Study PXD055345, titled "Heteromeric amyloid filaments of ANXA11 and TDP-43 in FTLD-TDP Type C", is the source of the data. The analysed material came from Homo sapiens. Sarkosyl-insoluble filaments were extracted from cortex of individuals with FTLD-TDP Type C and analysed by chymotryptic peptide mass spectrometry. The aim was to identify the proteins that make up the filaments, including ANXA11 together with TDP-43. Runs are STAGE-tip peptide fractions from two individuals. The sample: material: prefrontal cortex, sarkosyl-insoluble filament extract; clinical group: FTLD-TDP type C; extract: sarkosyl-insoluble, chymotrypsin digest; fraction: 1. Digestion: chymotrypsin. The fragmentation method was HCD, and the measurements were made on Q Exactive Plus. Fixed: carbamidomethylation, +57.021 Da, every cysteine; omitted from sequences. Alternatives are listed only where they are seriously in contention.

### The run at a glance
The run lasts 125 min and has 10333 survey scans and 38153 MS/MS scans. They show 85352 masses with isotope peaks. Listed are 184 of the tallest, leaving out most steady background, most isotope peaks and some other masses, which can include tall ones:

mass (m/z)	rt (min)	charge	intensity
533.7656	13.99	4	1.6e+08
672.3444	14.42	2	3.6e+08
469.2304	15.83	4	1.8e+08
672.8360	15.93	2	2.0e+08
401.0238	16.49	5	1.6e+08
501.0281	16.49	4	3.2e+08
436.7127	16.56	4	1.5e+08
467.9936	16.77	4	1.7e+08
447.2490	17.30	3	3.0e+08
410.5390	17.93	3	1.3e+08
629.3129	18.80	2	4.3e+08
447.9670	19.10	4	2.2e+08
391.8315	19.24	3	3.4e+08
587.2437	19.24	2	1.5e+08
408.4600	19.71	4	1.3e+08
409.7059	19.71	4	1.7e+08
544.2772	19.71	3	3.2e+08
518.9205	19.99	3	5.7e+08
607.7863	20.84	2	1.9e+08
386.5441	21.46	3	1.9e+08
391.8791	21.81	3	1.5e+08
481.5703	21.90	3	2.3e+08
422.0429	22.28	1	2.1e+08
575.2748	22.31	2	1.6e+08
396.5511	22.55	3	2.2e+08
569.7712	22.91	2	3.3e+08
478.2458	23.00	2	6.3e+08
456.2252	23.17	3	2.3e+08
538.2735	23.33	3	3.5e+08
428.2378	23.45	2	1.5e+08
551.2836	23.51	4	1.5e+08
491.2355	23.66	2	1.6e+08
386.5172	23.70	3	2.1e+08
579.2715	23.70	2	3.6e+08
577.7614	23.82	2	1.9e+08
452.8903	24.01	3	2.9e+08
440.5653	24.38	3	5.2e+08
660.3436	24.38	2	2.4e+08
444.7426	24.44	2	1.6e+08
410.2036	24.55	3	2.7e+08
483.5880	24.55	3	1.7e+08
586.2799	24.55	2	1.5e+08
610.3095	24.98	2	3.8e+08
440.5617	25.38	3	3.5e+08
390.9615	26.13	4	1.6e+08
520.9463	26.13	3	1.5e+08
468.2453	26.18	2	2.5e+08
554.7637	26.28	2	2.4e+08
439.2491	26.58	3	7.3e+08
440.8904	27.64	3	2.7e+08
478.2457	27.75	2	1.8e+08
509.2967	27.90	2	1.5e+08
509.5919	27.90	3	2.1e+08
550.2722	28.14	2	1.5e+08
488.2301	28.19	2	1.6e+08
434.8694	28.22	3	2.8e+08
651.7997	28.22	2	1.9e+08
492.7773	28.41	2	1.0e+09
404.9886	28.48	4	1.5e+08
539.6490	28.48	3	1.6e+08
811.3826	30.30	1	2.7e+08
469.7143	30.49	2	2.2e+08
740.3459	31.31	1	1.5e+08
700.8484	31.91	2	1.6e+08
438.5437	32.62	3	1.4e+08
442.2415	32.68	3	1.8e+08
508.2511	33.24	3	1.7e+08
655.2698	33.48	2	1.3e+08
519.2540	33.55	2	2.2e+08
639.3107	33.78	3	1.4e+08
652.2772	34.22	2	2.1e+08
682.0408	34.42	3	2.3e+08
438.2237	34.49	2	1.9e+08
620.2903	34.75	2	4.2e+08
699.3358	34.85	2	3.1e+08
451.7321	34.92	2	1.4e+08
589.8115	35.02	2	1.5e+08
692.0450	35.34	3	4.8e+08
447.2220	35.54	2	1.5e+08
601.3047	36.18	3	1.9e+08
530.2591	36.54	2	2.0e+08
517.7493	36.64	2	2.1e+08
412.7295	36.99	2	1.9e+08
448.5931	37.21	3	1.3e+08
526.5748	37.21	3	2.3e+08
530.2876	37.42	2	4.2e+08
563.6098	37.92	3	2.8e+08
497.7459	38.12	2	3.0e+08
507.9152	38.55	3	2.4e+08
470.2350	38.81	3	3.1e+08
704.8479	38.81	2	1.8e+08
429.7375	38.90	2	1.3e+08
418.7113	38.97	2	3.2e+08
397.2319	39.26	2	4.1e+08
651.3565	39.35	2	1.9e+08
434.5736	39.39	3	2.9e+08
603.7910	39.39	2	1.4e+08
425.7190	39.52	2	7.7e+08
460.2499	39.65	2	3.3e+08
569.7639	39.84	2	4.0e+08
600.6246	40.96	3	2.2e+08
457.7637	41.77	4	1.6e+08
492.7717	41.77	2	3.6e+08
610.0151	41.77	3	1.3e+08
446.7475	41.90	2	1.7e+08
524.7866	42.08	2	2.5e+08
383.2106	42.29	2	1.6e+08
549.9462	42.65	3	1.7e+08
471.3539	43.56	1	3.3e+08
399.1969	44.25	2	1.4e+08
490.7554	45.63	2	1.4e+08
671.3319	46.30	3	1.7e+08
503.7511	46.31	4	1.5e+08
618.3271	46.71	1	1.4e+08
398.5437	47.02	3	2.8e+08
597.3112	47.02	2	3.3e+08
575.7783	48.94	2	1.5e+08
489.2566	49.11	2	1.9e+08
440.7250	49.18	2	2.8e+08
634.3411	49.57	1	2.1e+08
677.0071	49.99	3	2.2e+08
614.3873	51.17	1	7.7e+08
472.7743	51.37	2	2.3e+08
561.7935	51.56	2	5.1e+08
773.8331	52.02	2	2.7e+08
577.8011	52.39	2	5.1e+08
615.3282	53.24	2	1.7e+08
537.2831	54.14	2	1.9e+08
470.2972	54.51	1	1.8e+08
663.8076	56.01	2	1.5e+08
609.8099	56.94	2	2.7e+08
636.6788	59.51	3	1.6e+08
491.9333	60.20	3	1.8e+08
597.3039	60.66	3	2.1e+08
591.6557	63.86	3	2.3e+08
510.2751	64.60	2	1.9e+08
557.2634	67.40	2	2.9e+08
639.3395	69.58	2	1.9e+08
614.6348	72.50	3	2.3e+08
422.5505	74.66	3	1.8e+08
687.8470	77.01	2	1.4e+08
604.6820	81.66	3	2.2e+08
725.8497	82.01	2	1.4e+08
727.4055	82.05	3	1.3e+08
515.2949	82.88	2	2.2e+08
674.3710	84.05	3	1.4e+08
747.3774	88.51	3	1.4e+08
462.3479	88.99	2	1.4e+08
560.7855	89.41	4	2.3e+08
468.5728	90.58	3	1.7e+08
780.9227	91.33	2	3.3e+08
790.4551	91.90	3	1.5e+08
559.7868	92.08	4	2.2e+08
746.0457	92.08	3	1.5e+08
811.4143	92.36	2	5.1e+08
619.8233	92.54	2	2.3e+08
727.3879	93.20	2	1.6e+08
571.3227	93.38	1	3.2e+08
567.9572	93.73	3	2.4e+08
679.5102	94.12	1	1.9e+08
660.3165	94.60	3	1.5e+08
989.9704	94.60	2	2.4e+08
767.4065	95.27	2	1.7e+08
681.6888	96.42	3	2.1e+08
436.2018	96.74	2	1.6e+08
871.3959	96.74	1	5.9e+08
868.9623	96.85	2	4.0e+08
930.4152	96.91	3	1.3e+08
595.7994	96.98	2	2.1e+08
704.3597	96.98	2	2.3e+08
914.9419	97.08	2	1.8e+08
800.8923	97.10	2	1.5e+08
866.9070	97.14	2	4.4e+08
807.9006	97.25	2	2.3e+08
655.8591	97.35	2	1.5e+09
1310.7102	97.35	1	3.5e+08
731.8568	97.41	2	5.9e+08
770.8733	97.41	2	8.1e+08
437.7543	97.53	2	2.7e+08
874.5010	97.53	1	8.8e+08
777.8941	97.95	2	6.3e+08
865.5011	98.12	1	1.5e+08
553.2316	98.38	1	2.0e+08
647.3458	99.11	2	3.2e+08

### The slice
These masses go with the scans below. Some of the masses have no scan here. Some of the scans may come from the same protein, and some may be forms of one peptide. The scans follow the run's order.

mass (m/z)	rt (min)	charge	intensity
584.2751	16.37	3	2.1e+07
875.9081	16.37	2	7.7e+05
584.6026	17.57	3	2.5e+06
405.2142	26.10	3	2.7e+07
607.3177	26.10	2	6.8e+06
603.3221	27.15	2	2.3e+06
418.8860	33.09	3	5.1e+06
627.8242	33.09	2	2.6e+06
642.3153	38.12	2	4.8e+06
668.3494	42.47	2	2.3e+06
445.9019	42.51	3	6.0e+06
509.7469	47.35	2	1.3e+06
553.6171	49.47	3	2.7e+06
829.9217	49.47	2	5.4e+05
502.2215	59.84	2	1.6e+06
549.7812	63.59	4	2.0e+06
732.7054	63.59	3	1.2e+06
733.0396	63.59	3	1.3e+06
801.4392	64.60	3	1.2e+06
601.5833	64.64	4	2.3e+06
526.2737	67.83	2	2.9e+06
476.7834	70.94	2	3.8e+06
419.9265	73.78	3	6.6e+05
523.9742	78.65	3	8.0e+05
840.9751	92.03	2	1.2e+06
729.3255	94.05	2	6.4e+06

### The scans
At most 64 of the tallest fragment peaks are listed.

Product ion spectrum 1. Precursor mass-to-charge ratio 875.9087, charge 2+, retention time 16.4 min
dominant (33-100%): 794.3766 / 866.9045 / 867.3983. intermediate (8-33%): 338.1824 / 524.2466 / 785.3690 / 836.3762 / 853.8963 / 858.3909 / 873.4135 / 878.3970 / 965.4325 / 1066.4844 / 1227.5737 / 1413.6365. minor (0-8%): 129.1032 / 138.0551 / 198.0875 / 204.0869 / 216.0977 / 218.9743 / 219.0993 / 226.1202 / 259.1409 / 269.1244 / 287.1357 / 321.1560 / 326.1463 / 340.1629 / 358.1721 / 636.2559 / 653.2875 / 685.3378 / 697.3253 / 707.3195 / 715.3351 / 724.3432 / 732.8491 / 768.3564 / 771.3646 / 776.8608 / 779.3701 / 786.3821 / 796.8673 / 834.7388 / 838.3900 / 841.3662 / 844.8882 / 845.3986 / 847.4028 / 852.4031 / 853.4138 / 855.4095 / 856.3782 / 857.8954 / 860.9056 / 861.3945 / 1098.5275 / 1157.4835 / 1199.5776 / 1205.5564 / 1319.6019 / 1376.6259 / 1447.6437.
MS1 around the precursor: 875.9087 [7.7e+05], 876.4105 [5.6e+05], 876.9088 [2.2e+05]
ID: GTGAAGNRTSPQEGERY, 99%
From: DNA-dependent protein kinase catalytic subunit (PRKDC, P78527)
Identified fragments:
m/z 198.0875: b3-18
m/z 216.0977: b3
m/z 226.1202: internal PQ
m/z 259.1409: a4
m/z 269.1244: b4-18
m/z 287.1357: b4
m/z 321.1560: y2-17
m/z 338.1824: y2
m/z 340.1629: b5-18
m/z 358.1721: b5
m/z 524.2466: y4
m/z 636.2559: y5-17
m/z 653.2875: y5
m/z 685.3378: b8
m/z 697.3253: y12^2
m/z 707.3195: b15^2
m/z 732.8491: y13^2
m/z 768.3564: y14^2
m/z 776.8608: b16-17^2
m/z 785.3690: b16^2
m/z 786.3821: b9
m/z 796.8673: y15^2
m/z 838.3900: y16-18^2
m/z 847.4028: y16^2
m/z 855.4095: b10-18
m/z 856.3782: b10-17
m/z 866.9045: precursor-18^2
m/z 867.3983: precursor-17^2
m/z 873.4135: b10
m/z 878.3970: y7
m/z 965.4325: y8
m/z 1066.4844: y9
m/z 1098.5275: b12
m/z 1199.5776: a13
m/z 1205.5564: y10-17
m/z 1227.5737: b13
m/z 1319.6019: y11-17
m/z 1376.6259: y12-17
m/z 1413.6365: b15
m/z 1447.6437: y13-17

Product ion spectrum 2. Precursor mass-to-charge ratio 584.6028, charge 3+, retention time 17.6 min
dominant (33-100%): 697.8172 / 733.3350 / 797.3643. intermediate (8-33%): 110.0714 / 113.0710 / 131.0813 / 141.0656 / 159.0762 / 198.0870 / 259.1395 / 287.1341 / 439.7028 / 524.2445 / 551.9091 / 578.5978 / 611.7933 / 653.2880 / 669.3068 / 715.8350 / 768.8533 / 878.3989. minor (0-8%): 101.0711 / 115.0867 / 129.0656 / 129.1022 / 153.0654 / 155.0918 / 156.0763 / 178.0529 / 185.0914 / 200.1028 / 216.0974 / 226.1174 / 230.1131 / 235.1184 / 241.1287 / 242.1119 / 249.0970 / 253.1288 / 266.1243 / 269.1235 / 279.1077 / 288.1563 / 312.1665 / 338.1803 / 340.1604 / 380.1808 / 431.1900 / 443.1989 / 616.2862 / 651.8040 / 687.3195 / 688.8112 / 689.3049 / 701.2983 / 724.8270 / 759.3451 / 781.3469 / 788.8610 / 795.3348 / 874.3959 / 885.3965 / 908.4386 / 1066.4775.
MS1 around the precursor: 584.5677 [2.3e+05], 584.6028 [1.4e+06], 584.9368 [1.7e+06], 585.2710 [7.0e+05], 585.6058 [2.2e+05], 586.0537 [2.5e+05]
Compared with scan 1, this peptide measures about 0.98 Da heavier. Shared peaks include scan 1's b3, b4, y2, y4, y5, y7 and y9. Moved by the same mass, divided by the ion's charge: scan 1's b10 to 874.3959, y12^2 to 697.8172, y13^2 to 733.3350, y14^2 to 768.8533, y15^2 to 797.3643.
ID: GTGAAGN(deam)RTSPQEGERY, 99%
From: DNA-dependent protein kinase catalytic subunit (PRKDC, P78527)
Identified fragments:
m/z 101.0711: Q immonium
m/z 129.0656: internal GA
m/z 131.0813: a2
m/z 141.0656: b2-18
m/z 159.0762: b2
m/z 185.0914: internal SP
m/z 198.0870: b3-18
m/z 200.1028: internal GAA
m/z 216.0974: b3
m/z 226.1174: internal PQ
m/z 230.1131: internal TGA
m/z 259.1395: a4
m/z 269.1235: b4-18
m/z 287.1341: b4
m/z 338.1803: y2
m/z 340.1604: b5-18
m/z 431.1900: y7-17^2
m/z 439.7028: y7^2
m/z 524.2445: y4
m/z 578.5978: precursor-18^3
m/z 611.7933: y10^2
m/z 653.2880: y5
m/z 669.3068: y11^2
m/z 688.8112: y12-18^2
m/z 689.3049: y12-17^2
m/z 697.8172: y12^2
m/z 724.8270: y13-17^2
m/z 733.3350: y13^2
m/z 768.8533: y14^2
m/z 781.3469: y6
m/z 797.3643: y15^2
m/z 874.3959: b10
m/z 878.3989: y7
m/z 1066.4775: y9

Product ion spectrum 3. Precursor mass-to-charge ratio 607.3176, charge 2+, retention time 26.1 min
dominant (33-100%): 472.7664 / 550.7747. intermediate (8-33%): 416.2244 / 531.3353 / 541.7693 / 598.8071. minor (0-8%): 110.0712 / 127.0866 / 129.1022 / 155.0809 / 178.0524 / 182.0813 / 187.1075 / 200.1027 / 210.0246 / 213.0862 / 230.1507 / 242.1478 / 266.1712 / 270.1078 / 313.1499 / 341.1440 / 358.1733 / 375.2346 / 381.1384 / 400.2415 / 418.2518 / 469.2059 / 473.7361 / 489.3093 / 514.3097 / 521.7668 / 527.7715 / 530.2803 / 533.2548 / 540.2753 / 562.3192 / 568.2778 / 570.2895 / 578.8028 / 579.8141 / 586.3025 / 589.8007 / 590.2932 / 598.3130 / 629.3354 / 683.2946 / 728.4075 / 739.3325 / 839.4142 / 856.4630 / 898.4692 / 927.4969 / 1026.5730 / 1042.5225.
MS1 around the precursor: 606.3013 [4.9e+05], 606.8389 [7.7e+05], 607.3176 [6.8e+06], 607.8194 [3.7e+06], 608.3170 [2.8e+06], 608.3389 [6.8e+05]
ID: GPDAQVDRSRL, 99%
From: DNA-dependent protein kinase catalytic subunit (PRKDC, P78527)
Identified fragments:
m/z 127.0866: a2
m/z 155.0809: b2
m/z 200.1027: internal AQ
m/z 213.0862: internal PD
m/z 270.1078: b3
m/z 313.1499: a4
m/z 341.1440: b4
m/z 375.2346: y3
m/z 400.2415: internal RSR
m/z 469.2059: b5
m/z 472.7664: y8^2
m/z 514.3097: y4-17
m/z 521.7668: y9-17^2
m/z 530.2803: y9^2
m/z 531.3353: y4
m/z 533.2548: b10-17^2
m/z 540.2753: a6
m/z 541.7693: b10^2
m/z 568.2778: b6
m/z 570.2895: y10-17^2
m/z 578.8028: y10^2
m/z 598.3130: precursor-18^2
m/z 598.8071: precursor-17^2
m/z 629.3354: y5-17
m/z 683.2946: b7
m/z 728.4075: y6-17
m/z 856.4630: y7-17
m/z 927.4969: y8-17
m/z 1042.5225: y9-17

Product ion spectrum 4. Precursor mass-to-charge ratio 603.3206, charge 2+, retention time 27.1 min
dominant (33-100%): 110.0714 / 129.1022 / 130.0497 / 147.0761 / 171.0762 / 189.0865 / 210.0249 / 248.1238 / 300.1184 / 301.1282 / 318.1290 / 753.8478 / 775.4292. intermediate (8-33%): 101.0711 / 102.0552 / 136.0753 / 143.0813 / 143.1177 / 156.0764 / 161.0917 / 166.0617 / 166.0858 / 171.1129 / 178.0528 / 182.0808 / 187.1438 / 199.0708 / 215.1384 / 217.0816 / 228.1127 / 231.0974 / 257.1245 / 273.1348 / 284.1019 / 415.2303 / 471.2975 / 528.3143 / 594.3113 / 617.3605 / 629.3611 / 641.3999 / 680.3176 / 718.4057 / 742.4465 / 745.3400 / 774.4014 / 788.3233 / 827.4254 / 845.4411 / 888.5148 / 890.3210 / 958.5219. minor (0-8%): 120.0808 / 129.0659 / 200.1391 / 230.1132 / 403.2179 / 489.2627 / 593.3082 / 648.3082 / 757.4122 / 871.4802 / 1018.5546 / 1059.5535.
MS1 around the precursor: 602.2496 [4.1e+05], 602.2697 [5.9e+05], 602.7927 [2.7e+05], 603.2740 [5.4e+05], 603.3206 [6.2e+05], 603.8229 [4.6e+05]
ID: TSEIGTKQITQ, 99%
From: DNA-dependent protein kinase catalytic subunit (PRKDC, P78527)
Identified fragments:
m/z 101.0711: Q immonium
m/z 102.0552: E immonium
m/z 129.0659: y1-18
m/z 130.0497: y1-17
m/z 143.1177: internal IG-28
m/z 147.0761: y1
m/z 161.0917: a2
m/z 171.0762: b2-18
m/z 171.1129: internal IG
m/z 187.1438: internal IT-28
m/z 189.0865: b2
m/z 199.0708: internal SE-18
m/z 215.1384: internal IT
m/z 217.0816: internal SE
m/z 230.1132: y2-18
m/z 231.0974: y2-17
m/z 248.1238: y2
m/z 300.1184: b3-18
m/z 318.1290: b3
m/z 415.2303: internal GTKQ
m/z 489.2627: y4
m/z 594.3113: precursor-18^2
m/z 617.3605: y5
m/z 718.4057: y6
m/z 757.4122: y7-18
m/z 775.4292: y7
m/z 827.4254: b8-18
m/z 845.4411: b8
m/z 871.4802: y8-17
m/z 888.5148: y8
m/z 958.5219: b9

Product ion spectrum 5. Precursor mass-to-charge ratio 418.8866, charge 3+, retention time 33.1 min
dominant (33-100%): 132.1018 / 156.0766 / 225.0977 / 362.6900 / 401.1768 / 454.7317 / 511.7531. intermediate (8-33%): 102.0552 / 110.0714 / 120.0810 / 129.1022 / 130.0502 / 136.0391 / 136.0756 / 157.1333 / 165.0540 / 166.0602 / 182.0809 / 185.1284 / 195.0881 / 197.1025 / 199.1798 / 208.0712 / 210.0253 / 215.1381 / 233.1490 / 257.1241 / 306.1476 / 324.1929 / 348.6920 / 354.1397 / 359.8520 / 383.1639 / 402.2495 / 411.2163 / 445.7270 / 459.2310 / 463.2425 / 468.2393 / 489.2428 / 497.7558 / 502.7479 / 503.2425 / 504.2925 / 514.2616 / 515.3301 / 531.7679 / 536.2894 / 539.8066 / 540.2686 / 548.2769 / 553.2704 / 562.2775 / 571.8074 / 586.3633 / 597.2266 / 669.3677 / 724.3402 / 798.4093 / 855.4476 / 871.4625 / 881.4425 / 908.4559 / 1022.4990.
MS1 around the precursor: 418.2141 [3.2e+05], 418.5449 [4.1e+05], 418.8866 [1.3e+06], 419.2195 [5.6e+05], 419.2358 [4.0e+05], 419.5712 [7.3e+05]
ID: SHETRLPSNTL, 99%
From: DNA-dependent protein kinase catalytic subunit (PRKDC, P78527)
Identified fragments:
m/z 102.0552: E immonium
m/z 110.0714: H immonium
m/z 132.1018: y1
m/z 197.1025: a2
m/z 215.1381: y2-18
m/z 225.0977: b2
m/z 233.1490: y2
m/z 306.1476: b5^2
m/z 354.1397: b3
m/z 362.6900: b6^2
m/z 411.2163: b7^2
m/z 445.7270: b8-18^2
m/z 454.7317: b8^2
m/z 502.7479: b9-18^2
m/z 503.2425: b9-17^2
m/z 511.7531: b9^2
m/z 553.2704: b10-18^2
m/z 562.2775: b10^2
m/z 908.4559: b8
m/z 1022.4990: b9

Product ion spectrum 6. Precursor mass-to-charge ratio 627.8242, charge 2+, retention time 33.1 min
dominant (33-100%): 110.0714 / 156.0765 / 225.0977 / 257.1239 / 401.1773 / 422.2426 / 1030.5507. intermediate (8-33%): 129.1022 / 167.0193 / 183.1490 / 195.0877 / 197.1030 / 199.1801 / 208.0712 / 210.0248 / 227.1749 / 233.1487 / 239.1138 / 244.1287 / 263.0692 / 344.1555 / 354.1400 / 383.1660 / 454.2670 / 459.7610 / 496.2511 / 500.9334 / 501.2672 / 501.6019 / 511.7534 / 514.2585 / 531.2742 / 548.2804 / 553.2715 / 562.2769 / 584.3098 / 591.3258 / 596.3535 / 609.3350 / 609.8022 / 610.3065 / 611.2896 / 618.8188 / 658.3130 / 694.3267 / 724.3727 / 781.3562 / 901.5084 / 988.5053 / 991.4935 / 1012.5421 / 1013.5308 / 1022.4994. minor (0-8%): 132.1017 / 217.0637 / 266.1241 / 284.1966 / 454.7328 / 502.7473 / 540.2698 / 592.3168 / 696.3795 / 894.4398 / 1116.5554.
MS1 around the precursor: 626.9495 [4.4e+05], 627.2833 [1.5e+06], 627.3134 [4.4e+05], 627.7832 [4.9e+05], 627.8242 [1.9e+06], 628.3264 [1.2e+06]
Same neutral mass as scan 5, at another charge and at about the same time. Shared peaks include that scan's b2, b3, b8^2, b9, b9^2, b10^2, y1 and y2.
ID: SHETRLPSNTL, 99%
From: DNA-dependent protein kinase catalytic subunit (PRKDC, P78527)
Identified fragments:
m/z 110.0714: H immonium
m/z 132.1017: y1
m/z 197.1030: a2
m/z 225.0977: b2
m/z 233.1487: y2
m/z 354.1400: b3
m/z 454.7328: b8^2
m/z 502.7473: b9-18^2
m/z 511.7534: b9^2
m/z 531.2742: y5
m/z 553.2715: b10-18^2
m/z 562.2769: b10^2
m/z 584.3098: y10^2
m/z 611.2896: b5
m/z 618.8188: precursor-18^2
m/z 696.3795: a6
m/z 724.3727: b6
m/z 901.5084: y8
m/z 1012.5421: y9-18
m/z 1013.5308: y9-17
m/z 1022.4994: b9
m/z 1030.5507: y9

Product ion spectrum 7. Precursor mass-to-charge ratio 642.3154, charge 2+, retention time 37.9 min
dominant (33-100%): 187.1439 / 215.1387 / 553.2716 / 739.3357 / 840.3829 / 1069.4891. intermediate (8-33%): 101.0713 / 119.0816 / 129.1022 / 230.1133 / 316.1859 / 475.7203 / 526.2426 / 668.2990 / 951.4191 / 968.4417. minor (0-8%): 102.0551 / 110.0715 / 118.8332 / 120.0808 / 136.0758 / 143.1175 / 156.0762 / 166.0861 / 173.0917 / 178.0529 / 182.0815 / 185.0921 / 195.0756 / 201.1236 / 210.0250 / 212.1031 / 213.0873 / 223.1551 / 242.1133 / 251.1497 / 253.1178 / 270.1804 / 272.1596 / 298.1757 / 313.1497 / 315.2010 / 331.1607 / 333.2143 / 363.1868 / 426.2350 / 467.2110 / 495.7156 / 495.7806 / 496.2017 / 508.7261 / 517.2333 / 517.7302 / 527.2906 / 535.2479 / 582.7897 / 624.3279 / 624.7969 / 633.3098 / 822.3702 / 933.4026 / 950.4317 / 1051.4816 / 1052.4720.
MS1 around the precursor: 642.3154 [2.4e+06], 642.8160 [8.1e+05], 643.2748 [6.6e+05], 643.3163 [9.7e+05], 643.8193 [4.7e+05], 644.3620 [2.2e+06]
ID: TLTQTADGRSSF, 99%
From: DNA-dependent protein kinase catalytic subunit (PRKDC, P78527)
Identified fragments:
m/z 101.0713: Q immonium
m/z 120.0808: F immonium
m/z 166.0861: y1
m/z 173.0917: internal TA
m/z 187.1439: a2
m/z 212.1031: internal TQ-18
m/z 215.1387: b2
m/z 230.1133: internal TQ
m/z 253.1178: y2
m/z 298.1757: b3-18
m/z 313.1497: internal TQT-18
m/z 316.1859: b3
m/z 331.1607: internal TQT
m/z 426.2350: b4-18
m/z 475.7203: y9-18^2
m/z 526.2426: y10-18^2
m/z 535.2479: y10^2
m/z 553.2716: y5
m/z 582.7897: y11-18^2
m/z 633.3098: precursor-18^2
m/z 668.2990: y6
m/z 739.3357: y7
m/z 822.3702: y8-18
m/z 840.3829: y8
m/z 950.4317: y9-18
m/z 951.4191: y9-17
m/z 968.4417: y9
m/z 1051.4816: y10-18
m/z 1052.4720: y10-17
m/z 1069.4891: y10

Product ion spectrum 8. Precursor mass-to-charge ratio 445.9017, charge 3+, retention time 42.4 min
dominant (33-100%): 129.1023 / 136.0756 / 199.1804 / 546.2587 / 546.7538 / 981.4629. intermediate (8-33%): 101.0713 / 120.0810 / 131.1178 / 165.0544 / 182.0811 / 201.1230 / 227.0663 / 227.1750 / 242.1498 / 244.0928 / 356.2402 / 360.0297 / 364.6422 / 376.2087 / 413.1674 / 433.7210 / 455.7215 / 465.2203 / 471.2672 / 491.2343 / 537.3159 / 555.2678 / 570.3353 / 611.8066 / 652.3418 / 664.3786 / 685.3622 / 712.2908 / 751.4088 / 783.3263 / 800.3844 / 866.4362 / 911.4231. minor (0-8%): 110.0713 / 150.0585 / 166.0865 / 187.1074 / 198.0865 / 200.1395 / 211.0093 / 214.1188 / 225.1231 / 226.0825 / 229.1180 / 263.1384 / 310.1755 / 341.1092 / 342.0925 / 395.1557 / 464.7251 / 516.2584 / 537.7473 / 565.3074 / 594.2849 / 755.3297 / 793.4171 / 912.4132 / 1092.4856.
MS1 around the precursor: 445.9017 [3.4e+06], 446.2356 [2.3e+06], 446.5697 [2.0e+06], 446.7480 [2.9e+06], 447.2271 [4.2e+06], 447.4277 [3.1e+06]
ID: LLQDDVDRAKY, 99%
From: DNA-dependent protein kinase catalytic subunit (PRKDC, P78527)
Identified fragments:
m/z 101.0713: Q immonium
m/z 136.0756: Y immonium
m/z 182.0811: y1
m/z 199.1804: a2
m/z 200.1395: internal AK
m/z 227.1750: b2
m/z 242.1498: internal LQ
m/z 244.0928: internal QD
m/z 310.1755: y2
m/z 356.2402: internal RAK
m/z 376.2087: y6^2
m/z 433.7210: y7^2
m/z 471.2672: internal DRAK
m/z 491.2343: y8^2
m/z 537.3159: y4
m/z 546.2587: y9-18^2
m/z 546.7538: y9-17^2
m/z 555.2678: y9^2
m/z 611.8066: y10^2
m/z 652.3418: y5
m/z 751.4088: y6
m/z 866.4362: y7
m/z 981.4629: y8
m/z 1092.4856: y9-17

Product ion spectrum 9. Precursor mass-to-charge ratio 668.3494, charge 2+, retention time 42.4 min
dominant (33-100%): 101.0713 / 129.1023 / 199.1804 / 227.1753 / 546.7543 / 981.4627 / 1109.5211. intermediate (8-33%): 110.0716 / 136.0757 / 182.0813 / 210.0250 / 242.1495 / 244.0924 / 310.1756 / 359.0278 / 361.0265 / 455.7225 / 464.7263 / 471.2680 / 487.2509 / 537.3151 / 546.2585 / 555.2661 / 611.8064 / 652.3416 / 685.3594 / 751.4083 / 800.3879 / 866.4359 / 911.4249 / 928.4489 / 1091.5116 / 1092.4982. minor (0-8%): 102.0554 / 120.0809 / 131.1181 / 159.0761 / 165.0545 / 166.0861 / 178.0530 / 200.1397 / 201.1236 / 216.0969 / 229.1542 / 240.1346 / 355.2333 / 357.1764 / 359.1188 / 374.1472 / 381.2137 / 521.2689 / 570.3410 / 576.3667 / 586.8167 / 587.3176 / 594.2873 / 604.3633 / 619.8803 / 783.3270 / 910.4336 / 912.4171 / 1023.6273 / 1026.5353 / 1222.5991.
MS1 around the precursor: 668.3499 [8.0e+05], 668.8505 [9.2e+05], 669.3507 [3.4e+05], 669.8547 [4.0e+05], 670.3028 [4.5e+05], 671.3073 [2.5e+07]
Same neutral mass as scan 8, in a different charge state and at about the same time. Recurring here: that scan's y2, y4, y5, y6, y7, y8, y9^2 and y10^2.
ID: LLQDDVDRAKY, 99%
From: DNA-dependent protein kinase catalytic subunit (PRKDC, P78527)
Identified fragments:
m/z 101.0713: Q immonium
m/z 136.0757: Y immonium
m/z 182.0813: y1
m/z 199.1804: a2
m/z 200.1397: internal AK
m/z 216.0969: internal QD-28
m/z 227.1753: b2
m/z 242.1495: internal LQ
m/z 244.0924: internal QD
m/z 310.1756: y2
m/z 355.2333: b3
m/z 357.1764: internal LQD
m/z 359.1188: internal QDD
m/z 381.2137: y3
m/z 471.2680: internal DRAK
m/z 537.3151: y4
m/z 546.2585: y9-18^2
m/z 546.7543: y9-17^2
m/z 555.2661: y9^2
m/z 611.8064: y10^2
m/z 652.3416: y5
m/z 751.4083: y6
m/z 866.4359: y7
m/z 981.4627: y8
m/z 1091.5116: y9-18
m/z 1092.4982: y9-17
m/z 1109.5211: y9
m/z 1222.5991: y10

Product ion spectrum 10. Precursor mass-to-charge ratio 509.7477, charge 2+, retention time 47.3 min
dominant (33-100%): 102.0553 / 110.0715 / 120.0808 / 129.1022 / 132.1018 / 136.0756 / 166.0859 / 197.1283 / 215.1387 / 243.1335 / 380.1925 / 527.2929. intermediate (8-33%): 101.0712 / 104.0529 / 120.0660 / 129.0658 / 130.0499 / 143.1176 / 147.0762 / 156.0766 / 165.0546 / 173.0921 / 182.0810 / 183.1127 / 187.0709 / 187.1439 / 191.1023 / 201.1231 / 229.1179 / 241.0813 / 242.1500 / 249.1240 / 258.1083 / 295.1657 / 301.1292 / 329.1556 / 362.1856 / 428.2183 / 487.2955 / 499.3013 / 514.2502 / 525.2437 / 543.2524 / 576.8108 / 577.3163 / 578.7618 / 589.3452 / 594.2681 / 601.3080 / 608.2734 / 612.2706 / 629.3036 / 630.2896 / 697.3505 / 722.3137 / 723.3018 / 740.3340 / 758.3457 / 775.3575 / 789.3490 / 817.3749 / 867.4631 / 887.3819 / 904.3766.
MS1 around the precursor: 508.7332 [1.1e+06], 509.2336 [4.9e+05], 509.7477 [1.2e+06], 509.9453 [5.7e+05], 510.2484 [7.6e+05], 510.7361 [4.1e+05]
ID: ELHYSQEL, 90%
From: DNA-dependent protein kinase catalytic subunit (PRKDC, P78527)
Identified fragments:
m/z 101.0712: Q immonium
m/z 102.0553: a1
m/z 110.0715: H immonium
m/z 132.1018: y1
m/z 136.0756: Y immonium
m/z 215.1387: a2
m/z 243.1335: b2
m/z 362.1856: b3-18
m/z 380.1925: b3
m/z 525.2437: b4-18
m/z 543.2524: b4
m/z 612.2706: b5-18
m/z 630.2896: b5
m/z 740.3340: b6-18
m/z 758.3457: b6
m/z 887.3819: b7

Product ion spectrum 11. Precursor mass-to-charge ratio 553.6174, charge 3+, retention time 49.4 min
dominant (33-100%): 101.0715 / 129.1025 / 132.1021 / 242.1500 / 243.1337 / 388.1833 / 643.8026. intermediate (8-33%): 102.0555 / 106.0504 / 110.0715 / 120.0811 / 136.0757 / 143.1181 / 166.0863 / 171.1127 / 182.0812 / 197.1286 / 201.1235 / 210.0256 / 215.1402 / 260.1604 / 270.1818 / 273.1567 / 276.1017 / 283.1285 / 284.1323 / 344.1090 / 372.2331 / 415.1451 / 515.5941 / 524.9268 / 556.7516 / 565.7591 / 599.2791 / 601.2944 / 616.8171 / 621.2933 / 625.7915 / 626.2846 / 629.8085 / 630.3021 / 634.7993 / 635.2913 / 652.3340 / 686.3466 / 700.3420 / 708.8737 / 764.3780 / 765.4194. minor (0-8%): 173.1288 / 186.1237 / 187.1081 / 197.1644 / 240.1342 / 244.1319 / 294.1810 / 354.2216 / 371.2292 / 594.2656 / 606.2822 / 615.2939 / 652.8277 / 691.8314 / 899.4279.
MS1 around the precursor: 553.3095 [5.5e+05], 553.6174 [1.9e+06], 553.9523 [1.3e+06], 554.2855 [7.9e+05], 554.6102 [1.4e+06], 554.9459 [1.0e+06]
ID: SGKDPNSKDNSVGIQL, 99%
From: DNA-dependent protein kinase catalytic subunit (PRKDC, P78527)
Identified fragments:
m/z 101.0715: Q immonium
m/z 132.1021: y1
m/z 242.1500: y2-18
m/z 243.1337: y2-17
m/z 244.1319: internal SVG
m/z 260.1604: y2
m/z 270.1818: internal VGI
m/z 273.1567: b3
m/z 388.1833: b4
m/z 556.7516: b11-18^2
m/z 565.7591: b11^2
m/z 599.2791: b6
m/z 606.2822: b12-18^2
m/z 615.2939: b12^2
m/z 634.7993: b13-18^2
m/z 635.2913: b13-17^2
m/z 643.8026: b13^2
m/z 691.8314: b14-17^2
m/z 700.3420: b14^2
m/z 764.3780: b15^2

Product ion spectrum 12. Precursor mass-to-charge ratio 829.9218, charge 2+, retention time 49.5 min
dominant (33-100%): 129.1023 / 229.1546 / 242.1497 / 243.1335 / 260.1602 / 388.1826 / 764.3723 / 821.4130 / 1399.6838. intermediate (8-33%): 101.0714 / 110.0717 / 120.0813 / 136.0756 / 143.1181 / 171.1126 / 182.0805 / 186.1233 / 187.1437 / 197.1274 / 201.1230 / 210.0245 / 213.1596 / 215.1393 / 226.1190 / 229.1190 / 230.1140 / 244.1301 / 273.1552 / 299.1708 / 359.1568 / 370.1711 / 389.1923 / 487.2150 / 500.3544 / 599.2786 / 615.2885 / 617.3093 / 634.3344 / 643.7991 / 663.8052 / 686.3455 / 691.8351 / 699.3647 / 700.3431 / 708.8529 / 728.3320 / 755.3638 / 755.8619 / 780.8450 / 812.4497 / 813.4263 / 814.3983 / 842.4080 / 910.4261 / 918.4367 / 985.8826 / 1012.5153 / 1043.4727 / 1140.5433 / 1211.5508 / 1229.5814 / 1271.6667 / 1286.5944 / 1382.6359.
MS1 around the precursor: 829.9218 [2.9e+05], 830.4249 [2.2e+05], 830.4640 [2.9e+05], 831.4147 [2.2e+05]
Same neutral mass as scan 11, at another charge and at about the same time. The peaks in common include scan 11's b3, b4, b6, b12^2, b13^2, b14^2, b15^2 and y2.
ID: SGKDPNSKDNSVGIQL, 99%
From: DNA-dependent protein kinase catalytic subunit (PRKDC, P78527)
Identified fragments:
m/z 101.0714: Q immonium
m/z 143.1181: internal GI-28
m/z 171.1126: internal GI
m/z 186.1233: internal GK
m/z 242.1497: y2-18
m/z 243.1335: y2-17
m/z 244.1301: internal KD
m/z 260.1602: y2
m/z 273.1552: b3
m/z 299.1708: internal GIQ
m/z 370.1711: b4-18
m/z 388.1826: b4
m/z 599.2786: b6
m/z 615.2885: b12^2
m/z 643.7991: b13^2
m/z 691.8351: b14-17^2
m/z 700.3431: b14^2
m/z 755.3638: b15-18^2
m/z 755.8619: b15-17^2
m/z 764.3723: b15^2
m/z 814.3983: b8
m/z 821.4130: precursor-17^2
m/z 1043.4727: b10
m/z 1211.5508: b12-18
m/z 1229.5814: b12
m/z 1271.6667: y12
m/z 1286.5944: b13
m/z 1399.6838: b14

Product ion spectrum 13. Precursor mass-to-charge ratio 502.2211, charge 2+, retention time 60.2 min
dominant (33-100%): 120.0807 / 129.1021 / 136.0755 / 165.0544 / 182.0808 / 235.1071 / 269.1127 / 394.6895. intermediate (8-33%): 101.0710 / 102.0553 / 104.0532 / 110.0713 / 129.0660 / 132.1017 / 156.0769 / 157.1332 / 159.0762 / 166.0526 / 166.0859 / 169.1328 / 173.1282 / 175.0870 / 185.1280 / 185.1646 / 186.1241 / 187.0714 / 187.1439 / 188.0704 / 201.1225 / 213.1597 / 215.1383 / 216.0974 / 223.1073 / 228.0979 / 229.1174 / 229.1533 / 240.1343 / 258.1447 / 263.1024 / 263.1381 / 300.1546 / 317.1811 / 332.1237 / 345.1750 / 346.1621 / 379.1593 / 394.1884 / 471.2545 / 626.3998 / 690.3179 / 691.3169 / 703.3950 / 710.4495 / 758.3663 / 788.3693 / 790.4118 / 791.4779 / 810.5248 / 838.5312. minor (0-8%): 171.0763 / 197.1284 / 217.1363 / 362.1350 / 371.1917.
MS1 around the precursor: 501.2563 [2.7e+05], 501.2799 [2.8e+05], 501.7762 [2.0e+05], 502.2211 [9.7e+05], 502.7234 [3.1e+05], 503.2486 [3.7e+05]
ID: DFSTGVQSY, 50%
From: DNA-dependent protein kinase catalytic subunit (PRKDC, P78527), if the peptide is right
Identified fragments:
m/z 101.0710: Q immonium
m/z 120.0807: F immonium
m/z 136.0755: Y immonium
m/z 182.0808: y1
m/z 235.1071: a2
m/z 240.1343: internal TGV-18
m/z 258.1447: internal TGV
m/z 263.1024: b2
m/z 269.1127: y2
m/z 332.1237: b3-18
m/z 345.1750: internal STGV
m/z 379.1593: y3-18

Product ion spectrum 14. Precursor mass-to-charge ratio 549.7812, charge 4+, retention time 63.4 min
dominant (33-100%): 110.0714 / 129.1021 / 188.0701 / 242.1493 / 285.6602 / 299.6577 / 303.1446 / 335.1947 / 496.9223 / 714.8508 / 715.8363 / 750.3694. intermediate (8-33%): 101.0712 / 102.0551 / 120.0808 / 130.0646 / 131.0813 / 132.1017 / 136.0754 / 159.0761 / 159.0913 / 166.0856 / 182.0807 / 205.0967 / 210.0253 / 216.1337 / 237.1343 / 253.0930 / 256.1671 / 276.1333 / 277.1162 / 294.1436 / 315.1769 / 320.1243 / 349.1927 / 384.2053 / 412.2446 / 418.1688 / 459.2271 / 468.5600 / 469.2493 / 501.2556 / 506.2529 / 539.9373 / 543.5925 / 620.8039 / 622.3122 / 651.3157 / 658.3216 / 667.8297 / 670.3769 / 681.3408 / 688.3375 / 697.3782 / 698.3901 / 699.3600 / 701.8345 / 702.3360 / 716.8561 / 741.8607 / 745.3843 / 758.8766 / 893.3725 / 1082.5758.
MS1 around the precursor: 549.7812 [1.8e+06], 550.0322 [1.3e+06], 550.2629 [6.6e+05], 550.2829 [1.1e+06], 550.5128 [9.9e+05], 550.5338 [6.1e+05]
ID: SARWPVAGQIRATQQQHDF, 99%
From: DNA-dependent protein kinase catalytic subunit (PRKDC, P78527)
Identified fragments:
m/z 101.0712: Q immonium
m/z 110.0714: H immonium
m/z 120.0808: F immonium
m/z 131.0813: a2
m/z 159.0761: b2
m/z 159.0913: W immonium
m/z 166.0856: y1
m/z 299.6577: b5^2
m/z 315.1769: b3
m/z 349.1927: b6^2
m/z 418.1688: y3
m/z 501.2556: b4
m/z 622.3122: y10^2
m/z 697.3782: b6
m/z 714.8508: y12^2
m/z 741.8607: y13-17^2
m/z 750.3694: y13^2

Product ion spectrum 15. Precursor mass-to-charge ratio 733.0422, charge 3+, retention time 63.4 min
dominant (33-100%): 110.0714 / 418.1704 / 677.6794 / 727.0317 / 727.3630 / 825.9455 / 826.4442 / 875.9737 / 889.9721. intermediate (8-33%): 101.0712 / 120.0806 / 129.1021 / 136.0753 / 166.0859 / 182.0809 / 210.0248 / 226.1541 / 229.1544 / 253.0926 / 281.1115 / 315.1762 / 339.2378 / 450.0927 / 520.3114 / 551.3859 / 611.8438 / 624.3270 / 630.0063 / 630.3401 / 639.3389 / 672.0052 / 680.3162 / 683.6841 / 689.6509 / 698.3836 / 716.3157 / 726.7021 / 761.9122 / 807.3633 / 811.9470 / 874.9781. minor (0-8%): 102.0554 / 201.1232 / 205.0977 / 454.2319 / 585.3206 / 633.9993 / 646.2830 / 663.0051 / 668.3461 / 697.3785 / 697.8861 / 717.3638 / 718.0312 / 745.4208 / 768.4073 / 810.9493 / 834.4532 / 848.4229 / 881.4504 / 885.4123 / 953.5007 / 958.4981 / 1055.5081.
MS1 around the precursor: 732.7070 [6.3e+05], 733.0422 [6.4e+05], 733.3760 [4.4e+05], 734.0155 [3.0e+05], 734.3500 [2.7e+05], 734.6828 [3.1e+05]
ID: SARWPVAGQIRATQQQHDF with an M+1 precursor, 99%
From: DNA-dependent protein kinase catalytic subunit (PRKDC, P78527)
Identified fragments:
m/z 101.0712: Q immonium
m/z 110.0714: H immonium
m/z 120.0806: F immonium
m/z 166.0859: y1
m/z 281.1115: y2
m/z 315.1762: b3
m/z 418.1704: y3
m/z 611.8438: b11^2
m/z 697.3785: b6
m/z 697.8861: b13^2
m/z 698.3836: b13^2 isotope
m/z 726.7021: precursor-18^3
m/z 727.0317: precursor-17^3
m/z 727.3630: precursor-17^3 isotope
m/z 761.9122: b14^2
m/z 768.4073: b7
m/z 825.9455: b15^2
m/z 826.4442: b15^2 isotope
m/z 848.4229: y15^2
m/z 881.4504: b16-17^2
m/z 889.9721: b16^2
m/z 953.5007: b9
m/z 958.4981: b17^2

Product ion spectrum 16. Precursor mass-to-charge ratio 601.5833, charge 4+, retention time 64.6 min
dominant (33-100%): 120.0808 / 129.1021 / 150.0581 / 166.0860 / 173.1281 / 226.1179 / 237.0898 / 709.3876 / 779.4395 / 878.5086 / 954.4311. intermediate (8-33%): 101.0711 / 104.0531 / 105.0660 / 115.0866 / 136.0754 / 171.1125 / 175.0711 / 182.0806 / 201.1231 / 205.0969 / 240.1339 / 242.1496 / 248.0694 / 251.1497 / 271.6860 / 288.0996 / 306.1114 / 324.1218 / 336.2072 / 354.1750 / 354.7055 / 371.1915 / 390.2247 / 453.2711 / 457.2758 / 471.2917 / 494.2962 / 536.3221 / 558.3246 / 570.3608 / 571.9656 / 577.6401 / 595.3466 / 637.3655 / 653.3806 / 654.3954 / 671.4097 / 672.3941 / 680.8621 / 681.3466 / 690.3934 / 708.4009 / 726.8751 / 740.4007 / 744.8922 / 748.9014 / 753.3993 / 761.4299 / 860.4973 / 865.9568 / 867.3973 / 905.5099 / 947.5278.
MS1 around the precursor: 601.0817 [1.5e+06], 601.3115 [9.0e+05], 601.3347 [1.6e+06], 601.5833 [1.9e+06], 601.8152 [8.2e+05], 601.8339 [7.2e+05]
ID: SIKQITPQQQEKSPVNTKSLF with an M+2 precursor, 99%
From: DNA-dependent protein kinase catalytic subunit (PRKDC, P78527)
Identified fragments:
m/z 101.0711: Q immonium
m/z 120.0808: F immonium
m/z 166.0860: y1
m/z 173.1281: a2
m/z 201.1231: b2
m/z 336.2072: b6^2
m/z 354.1750: internal PQQ
m/z 457.2758: b4
m/z 471.2917: internal KQIT
m/z 494.2962: y4
m/z 570.3608: b5
m/z 577.6401: y15^3
m/z 595.3466: y5
m/z 671.4097: b6
m/z 680.8621: y12-17^2
m/z 709.3876: y6
m/z 744.8922: y13-17^2
m/z 748.9014: b13^2
m/z 753.3993: y13^2
m/z 865.9568: y15^2
m/z 878.5086: b8-18
m/z 905.5099: y8

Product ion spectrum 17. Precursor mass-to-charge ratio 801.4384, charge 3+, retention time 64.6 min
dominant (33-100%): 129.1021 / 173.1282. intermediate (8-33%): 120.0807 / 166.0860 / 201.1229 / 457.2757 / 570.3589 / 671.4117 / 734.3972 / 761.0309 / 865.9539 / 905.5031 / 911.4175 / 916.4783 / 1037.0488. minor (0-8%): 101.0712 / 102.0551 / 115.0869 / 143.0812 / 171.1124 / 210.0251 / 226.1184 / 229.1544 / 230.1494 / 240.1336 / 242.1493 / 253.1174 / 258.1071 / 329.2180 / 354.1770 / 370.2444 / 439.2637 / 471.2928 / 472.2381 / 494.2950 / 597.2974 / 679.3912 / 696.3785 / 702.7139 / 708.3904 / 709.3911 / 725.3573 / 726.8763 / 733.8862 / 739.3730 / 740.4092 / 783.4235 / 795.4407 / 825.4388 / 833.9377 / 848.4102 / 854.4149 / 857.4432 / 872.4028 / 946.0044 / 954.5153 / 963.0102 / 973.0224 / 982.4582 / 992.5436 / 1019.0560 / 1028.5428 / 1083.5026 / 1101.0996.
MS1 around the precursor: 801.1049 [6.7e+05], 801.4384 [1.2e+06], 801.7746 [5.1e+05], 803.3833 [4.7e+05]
ID: SIKQITPQQQEKSPVNTKSLF with an M+1 precursor, 99%
From: DNA-dependent protein kinase catalytic subunit (PRKDC, P78527)
Identified fragments:
m/z 101.0712: Q immonium
m/z 102.0551: E immonium
m/z 120.0807: F immonium
m/z 166.0860: y1
m/z 173.1282: a2
m/z 201.1229: b2
m/z 226.1184: internal PQ
m/z 230.1494: internal TK
m/z 242.1493: internal QI
m/z 258.1071: internal QE
m/z 329.2180: b3
m/z 354.1770: internal PQQ
m/z 370.2444: internal IKQ
m/z 439.2637: b4-18
m/z 457.2757: b4
m/z 471.2928: internal KQIT
m/z 494.2950: y4
m/z 570.3589: b5
m/z 671.4117: b6
m/z 696.3785: b12-18^2
m/z 709.3911: y6
m/z 734.3972: y19^3
m/z 739.3730: internal PQQQEK
m/z 857.4432: y15-17^2
m/z 865.9539: y15^2
m/z 905.5031: y8
m/z 916.4783: y16^2
m/z 946.0044: b17-17^2
m/z 954.5153: b17^2
m/z 973.0224: y17^2
m/z 992.5436: y9
m/z 1028.5428: y18-17^2
m/z 1037.0488: y18^2
m/z 1101.0996: y19^2

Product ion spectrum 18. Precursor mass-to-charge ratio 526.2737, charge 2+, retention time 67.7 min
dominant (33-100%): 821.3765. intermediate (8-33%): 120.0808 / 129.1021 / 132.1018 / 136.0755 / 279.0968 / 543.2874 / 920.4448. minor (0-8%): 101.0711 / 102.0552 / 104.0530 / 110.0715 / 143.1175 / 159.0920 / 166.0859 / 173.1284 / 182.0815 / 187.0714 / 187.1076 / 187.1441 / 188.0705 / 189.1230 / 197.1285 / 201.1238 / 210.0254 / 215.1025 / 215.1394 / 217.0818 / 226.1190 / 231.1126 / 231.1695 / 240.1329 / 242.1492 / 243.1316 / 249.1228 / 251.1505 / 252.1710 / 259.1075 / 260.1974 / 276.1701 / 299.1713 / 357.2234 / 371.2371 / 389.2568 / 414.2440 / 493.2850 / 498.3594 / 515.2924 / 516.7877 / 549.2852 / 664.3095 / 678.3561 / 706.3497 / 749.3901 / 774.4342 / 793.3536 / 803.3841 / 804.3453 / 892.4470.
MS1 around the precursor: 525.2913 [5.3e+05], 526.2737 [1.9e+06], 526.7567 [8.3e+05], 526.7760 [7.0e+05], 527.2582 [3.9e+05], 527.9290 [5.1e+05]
ID: RSIGEYDVL, 99%
From: DNA-dependent protein kinase catalytic subunit (PRKDC, P78527)
Identified fragments:
m/z 102.0552: E immonium
m/z 132.1018: y1
m/z 136.0755: Y immonium
m/z 173.1284: internal SI-28
m/z 187.0714: internal GE
m/z 187.1076: internal DV-28
m/z 201.1238: internal SI
m/z 215.1025: internal DV
m/z 231.1695: y2
m/z 279.0968: internal YD
m/z 357.2234: b3
m/z 414.2440: b4
m/z 515.2924: a5
m/z 543.2874: b5
m/z 678.3561: a6
m/z 706.3497: b6
m/z 804.3453: b7-17
m/z 821.3765: b7
m/z 892.4470: a8
m/z 920.4448: b8

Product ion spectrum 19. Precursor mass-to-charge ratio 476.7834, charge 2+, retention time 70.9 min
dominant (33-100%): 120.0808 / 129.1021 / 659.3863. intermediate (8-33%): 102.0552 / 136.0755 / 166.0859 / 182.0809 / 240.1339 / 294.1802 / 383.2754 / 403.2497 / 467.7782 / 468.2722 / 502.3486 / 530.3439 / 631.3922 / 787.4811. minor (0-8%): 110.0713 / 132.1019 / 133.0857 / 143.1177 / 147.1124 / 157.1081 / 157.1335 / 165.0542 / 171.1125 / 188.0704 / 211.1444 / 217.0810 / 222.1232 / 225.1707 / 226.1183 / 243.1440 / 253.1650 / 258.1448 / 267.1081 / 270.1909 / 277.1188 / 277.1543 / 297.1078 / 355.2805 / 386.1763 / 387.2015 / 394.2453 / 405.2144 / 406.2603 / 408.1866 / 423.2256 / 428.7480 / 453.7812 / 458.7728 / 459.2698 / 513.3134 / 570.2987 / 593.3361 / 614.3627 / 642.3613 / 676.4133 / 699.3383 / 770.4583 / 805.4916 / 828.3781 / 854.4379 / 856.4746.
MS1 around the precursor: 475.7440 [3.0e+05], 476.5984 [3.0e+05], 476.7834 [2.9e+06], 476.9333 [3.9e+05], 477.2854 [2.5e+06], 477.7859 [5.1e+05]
ID: RLIFEKF, 99%
From: DNA-dependent protein kinase catalytic subunit (PRKDC, P78527)
Identified fragments:
m/z 102.0552: E immonium
m/z 120.0808: F immonium
m/z 166.0859: y1
m/z 240.1339: internal EK-18
m/z 253.1650: b2-17
m/z 258.1448: internal EK
m/z 270.1909: b2
m/z 277.1188: internal FE
m/z 277.1543: y2-17
m/z 294.1802: y2
m/z 355.2805: a3
m/z 383.2754: b3
m/z 394.2453: b6^2
m/z 405.2144: y3-18
m/z 423.2256: y3
m/z 467.7782: precursor-18^2
m/z 468.2722: precursor-17^2
m/z 502.3486: a4
m/z 513.3134: b4-17
m/z 530.3439: b4
m/z 631.3922: a5
m/z 642.3613: b5-17
m/z 659.3863: b5
m/z 770.4583: b6-17
m/z 787.4811: b6

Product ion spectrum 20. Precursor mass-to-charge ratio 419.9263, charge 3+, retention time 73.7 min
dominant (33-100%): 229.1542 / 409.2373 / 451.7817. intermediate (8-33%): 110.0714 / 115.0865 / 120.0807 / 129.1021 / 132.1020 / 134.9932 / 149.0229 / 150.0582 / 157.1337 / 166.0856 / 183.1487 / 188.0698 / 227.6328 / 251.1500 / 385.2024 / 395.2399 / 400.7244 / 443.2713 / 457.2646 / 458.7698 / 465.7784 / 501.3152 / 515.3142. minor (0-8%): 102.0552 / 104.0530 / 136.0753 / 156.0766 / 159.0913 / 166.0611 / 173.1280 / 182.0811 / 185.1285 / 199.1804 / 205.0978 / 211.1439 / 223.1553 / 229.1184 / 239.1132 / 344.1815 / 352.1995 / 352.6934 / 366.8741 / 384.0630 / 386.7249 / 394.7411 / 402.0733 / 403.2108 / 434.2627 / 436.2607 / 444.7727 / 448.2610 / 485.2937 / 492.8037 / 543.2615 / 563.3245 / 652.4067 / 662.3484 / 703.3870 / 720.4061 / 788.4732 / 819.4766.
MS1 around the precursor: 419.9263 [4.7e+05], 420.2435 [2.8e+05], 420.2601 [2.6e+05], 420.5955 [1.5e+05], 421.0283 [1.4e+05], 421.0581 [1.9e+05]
ID: LHGKLGNPIVPL, 99%
From: DNA-dependent protein kinase catalytic subunit (PRKDC, P78527)
Identified fragments:
m/z 110.0714: H immonium
m/z 132.1020: y1
m/z 211.1439: y2-18
m/z 223.1553: a2
m/z 229.1542: y2
m/z 251.1500: b2
m/z 352.1995: b7-17^2
m/z 400.7244: b8-17^2
m/z 409.2373: b8^2
m/z 436.2607: b4
m/z 457.2646: b9-17^2
m/z 465.7784: b9^2
m/z 515.3142: b10^2
m/z 652.4067: y6
m/z 703.3870: b7-17
m/z 720.4061: b7

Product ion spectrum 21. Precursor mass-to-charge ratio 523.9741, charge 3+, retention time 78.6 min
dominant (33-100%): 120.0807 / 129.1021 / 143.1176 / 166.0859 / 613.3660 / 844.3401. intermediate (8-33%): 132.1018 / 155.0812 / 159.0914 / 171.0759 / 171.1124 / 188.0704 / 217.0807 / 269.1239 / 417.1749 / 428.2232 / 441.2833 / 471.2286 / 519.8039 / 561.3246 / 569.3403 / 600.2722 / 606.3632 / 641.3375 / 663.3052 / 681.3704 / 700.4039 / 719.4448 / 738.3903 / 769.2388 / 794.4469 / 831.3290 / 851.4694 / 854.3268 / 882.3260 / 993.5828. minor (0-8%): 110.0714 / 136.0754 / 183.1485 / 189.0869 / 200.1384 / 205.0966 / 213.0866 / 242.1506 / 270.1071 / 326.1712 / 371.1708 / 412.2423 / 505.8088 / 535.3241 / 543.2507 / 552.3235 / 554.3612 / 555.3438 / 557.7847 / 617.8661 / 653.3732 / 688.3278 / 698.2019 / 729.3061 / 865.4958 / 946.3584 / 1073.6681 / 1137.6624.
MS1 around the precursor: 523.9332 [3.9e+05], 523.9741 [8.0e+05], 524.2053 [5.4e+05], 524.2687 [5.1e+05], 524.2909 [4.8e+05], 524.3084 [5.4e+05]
ID: AVAQRDPIIAKQLF, 99%
From: DNA-dependent protein kinase catalytic subunit (PRKDC, P78527)
Identified fragments:
m/z 120.0807: F immonium
m/z 143.1176: a2
m/z 166.0859: y1
m/z 171.1124: b2
m/z 242.1506: b3
m/z 326.1712: internal DPI
m/z 441.2833: internal IAKQ
m/z 471.2286: internal AQRD
m/z 535.3241: y4
m/z 606.3632: y5
m/z 641.3375: b6
m/z 700.4039: y12^2
m/z 719.4448: y6
m/z 738.3903: b7
m/z 851.4694: b8

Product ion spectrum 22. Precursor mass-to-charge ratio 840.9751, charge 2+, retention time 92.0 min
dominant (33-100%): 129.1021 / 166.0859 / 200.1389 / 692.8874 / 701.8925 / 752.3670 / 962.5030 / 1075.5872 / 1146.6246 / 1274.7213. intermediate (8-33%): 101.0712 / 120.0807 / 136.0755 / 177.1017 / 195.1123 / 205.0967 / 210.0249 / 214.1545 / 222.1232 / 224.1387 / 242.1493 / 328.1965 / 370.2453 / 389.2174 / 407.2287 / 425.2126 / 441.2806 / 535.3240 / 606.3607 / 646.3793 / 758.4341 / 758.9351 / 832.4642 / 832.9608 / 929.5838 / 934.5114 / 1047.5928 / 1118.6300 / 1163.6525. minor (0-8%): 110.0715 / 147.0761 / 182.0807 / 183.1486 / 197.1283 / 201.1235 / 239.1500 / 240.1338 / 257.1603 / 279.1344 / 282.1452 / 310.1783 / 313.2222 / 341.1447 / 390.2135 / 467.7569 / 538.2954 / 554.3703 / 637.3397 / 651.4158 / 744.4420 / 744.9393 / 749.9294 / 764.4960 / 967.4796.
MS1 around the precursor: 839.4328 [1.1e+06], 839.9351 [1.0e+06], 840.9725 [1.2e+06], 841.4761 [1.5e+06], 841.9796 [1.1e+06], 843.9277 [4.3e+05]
Compared with scan 21, this peptide measures about 111.04 Da heavier. Shared peaks include scan 21's y1, y4 and y5. Moved by the same mass: that scan's b2 to 282.1452 (b3 here), b6 to 752.3670 (b7 here), b8 to 962.5030 (b9 here).
ID: (pyro)-QAVAQRDPIIAKQLF, 99%
From: DNA-dependent protein kinase catalytic subunit (PRKDC, P78527)
Identified fragments:
m/z 101.0712: Q immonium
m/z 120.0807: F immonium
m/z 166.0859: y1
m/z 200.1389: internal AK
m/z 214.1545: internal QL-28
m/z 242.1493: internal QL
m/z 257.1603: internal KQ
m/z 282.1452: b3
m/z 313.2222: internal IAK
m/z 328.1965: internal AKQ
m/z 370.2453: internal KQL
m/z 389.2174: y3-18
m/z 407.2287: y3
m/z 425.2126: b8^2
m/z 441.2806: internal IAKQ
m/z 535.3240: y4
m/z 538.2954: b10^2
m/z 606.3607: y5
m/z 637.3397: b6
m/z 651.4158: internal PIIAKQ
m/z 692.8874: b13-18^2
m/z 701.8925: b13^2
m/z 752.3670: b7
m/z 758.4341: b14^2
m/z 758.9351: b14^2 isotope
m/z 832.4642: precursor-17^2
m/z 832.9608: precursor-17^2 isotope
m/z 929.5838: y8
m/z 934.5114: a9
m/z 962.5030: b9
m/z 1047.5928: a10
m/z 1075.5872: b10
m/z 1118.6300: a11
m/z 1146.6246: b11
m/z 1274.7213: b12

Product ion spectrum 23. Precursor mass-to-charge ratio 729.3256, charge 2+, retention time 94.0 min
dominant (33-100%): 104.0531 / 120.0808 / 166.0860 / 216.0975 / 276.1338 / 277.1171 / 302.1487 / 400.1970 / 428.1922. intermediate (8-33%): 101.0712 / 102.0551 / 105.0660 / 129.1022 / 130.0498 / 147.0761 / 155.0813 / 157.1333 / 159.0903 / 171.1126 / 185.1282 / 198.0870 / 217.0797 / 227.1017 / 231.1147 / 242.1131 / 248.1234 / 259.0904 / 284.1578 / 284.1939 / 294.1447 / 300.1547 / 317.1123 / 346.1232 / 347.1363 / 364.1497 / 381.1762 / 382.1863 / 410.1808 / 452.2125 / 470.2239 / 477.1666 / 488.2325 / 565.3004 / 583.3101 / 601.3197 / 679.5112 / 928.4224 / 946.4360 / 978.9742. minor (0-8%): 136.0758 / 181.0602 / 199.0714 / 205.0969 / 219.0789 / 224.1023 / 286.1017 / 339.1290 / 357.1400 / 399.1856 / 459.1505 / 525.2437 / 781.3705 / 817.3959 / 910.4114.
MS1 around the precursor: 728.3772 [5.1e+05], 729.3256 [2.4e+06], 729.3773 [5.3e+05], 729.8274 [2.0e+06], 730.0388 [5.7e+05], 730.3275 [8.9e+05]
ID: LADSTLSEEMSQF, 99%
From: DNA-dependent protein kinase catalytic subunit (PRKDC, P78527)
Identified fragments:
m/z 101.0712: Q immonium
m/z 102.0551: E immonium
m/z 104.0531: M immonium
m/z 120.0808: F immonium
m/z 157.1333: a2
m/z 166.0860: y1
m/z 185.1282: b2
m/z 276.1338: y2-18
m/z 277.1171: y2-17
m/z 294.1447: y2
m/z 300.1547: b3
m/z 346.1232: internal SEE
m/z 347.1363: internal MSQ
m/z 364.1497: y3-17
m/z 381.1762: y3
m/z 470.2239: b5-18
m/z 477.1666: internal SEEM
m/z 488.2325: b5
m/z 583.3101: b6-18
m/z 601.3197: b6
m/z 817.3959: b8
m/z 928.4224: b9-18
m/z 946.4360: b9

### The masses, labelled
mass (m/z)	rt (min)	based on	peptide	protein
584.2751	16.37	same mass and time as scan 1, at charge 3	GTGAAGNRTSPQEGERY	PRKDC
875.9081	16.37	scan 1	GTGAAGNRTSPQEGERY	PRKDC
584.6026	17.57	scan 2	GTGAAGN(deam)RTSPQEGERY	PRKDC
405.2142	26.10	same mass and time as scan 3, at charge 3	GPDAQVDRSRL	PRKDC
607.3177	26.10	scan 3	GPDAQVDRSRL	PRKDC
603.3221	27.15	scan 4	TSEIGTKQITQ	PRKDC
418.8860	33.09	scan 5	SHETRLPSNTL	PRKDC
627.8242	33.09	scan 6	SHETRLPSNTL	PRKDC
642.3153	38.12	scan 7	TLTQTADGRSSF	PRKDC
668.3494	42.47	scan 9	LLQDDVDRAKY	PRKDC
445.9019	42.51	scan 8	LLQDDVDRAKY	PRKDC
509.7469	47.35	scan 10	ELHYSQEL	PRKDC
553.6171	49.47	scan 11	SGKDPNSKDNSVGIQL	PRKDC
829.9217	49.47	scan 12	SGKDPNSKDNSVGIQL	PRKDC
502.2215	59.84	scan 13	DFSTGVQSY (uncertain)	PRKDC, if the peptide is right
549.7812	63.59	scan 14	SARWPVAGQIRATQQQHDF	PRKDC
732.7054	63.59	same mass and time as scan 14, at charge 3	SARWPVAGQIRATQQQHDF	PRKDC
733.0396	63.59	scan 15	SARWPVAGQIRATQQQHDF with an M+1 precursor	PRKDC
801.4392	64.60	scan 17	SIKQITPQQQEKSPVNTKSLF with an M+1 precursor	PRKDC
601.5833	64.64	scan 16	SIKQITPQQQEKSPVNTKSLF with an M+2 precursor	PRKDC
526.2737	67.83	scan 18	RSIGEYDVL	PRKDC
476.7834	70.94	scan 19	RLIFEKF	PRKDC
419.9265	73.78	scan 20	LHGKLGNPIVPL	PRKDC
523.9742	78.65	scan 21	AVAQRDPIIAKQLF	PRKDC
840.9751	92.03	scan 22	(pyro)-QAVAQRDPIIAKQLF	PRKDC
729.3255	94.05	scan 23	LADSTLSEEMSQF	PRKDC

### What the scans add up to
- Scans 1, 2, 3, 4, 5, 6, 7, 8, 9, 10, 11, 12, 14, 15, 16, 17, 18, 19, 20, 21, 22 and 23: 16 peptides of DNA-dependent protein kinase catalytic subunit (PRKDC, P78527). These scans cover residues 1040-1060, 1314-1330, 1438-1448, 2031-2043, 2129-2140, 2254-2276, 2526-2536, 2626-2656, 2795-2809, 2931-2939, 2944-2954, 3079-3086 and 3091-3101 of its 4128 residues. Scan 13 may belong here too.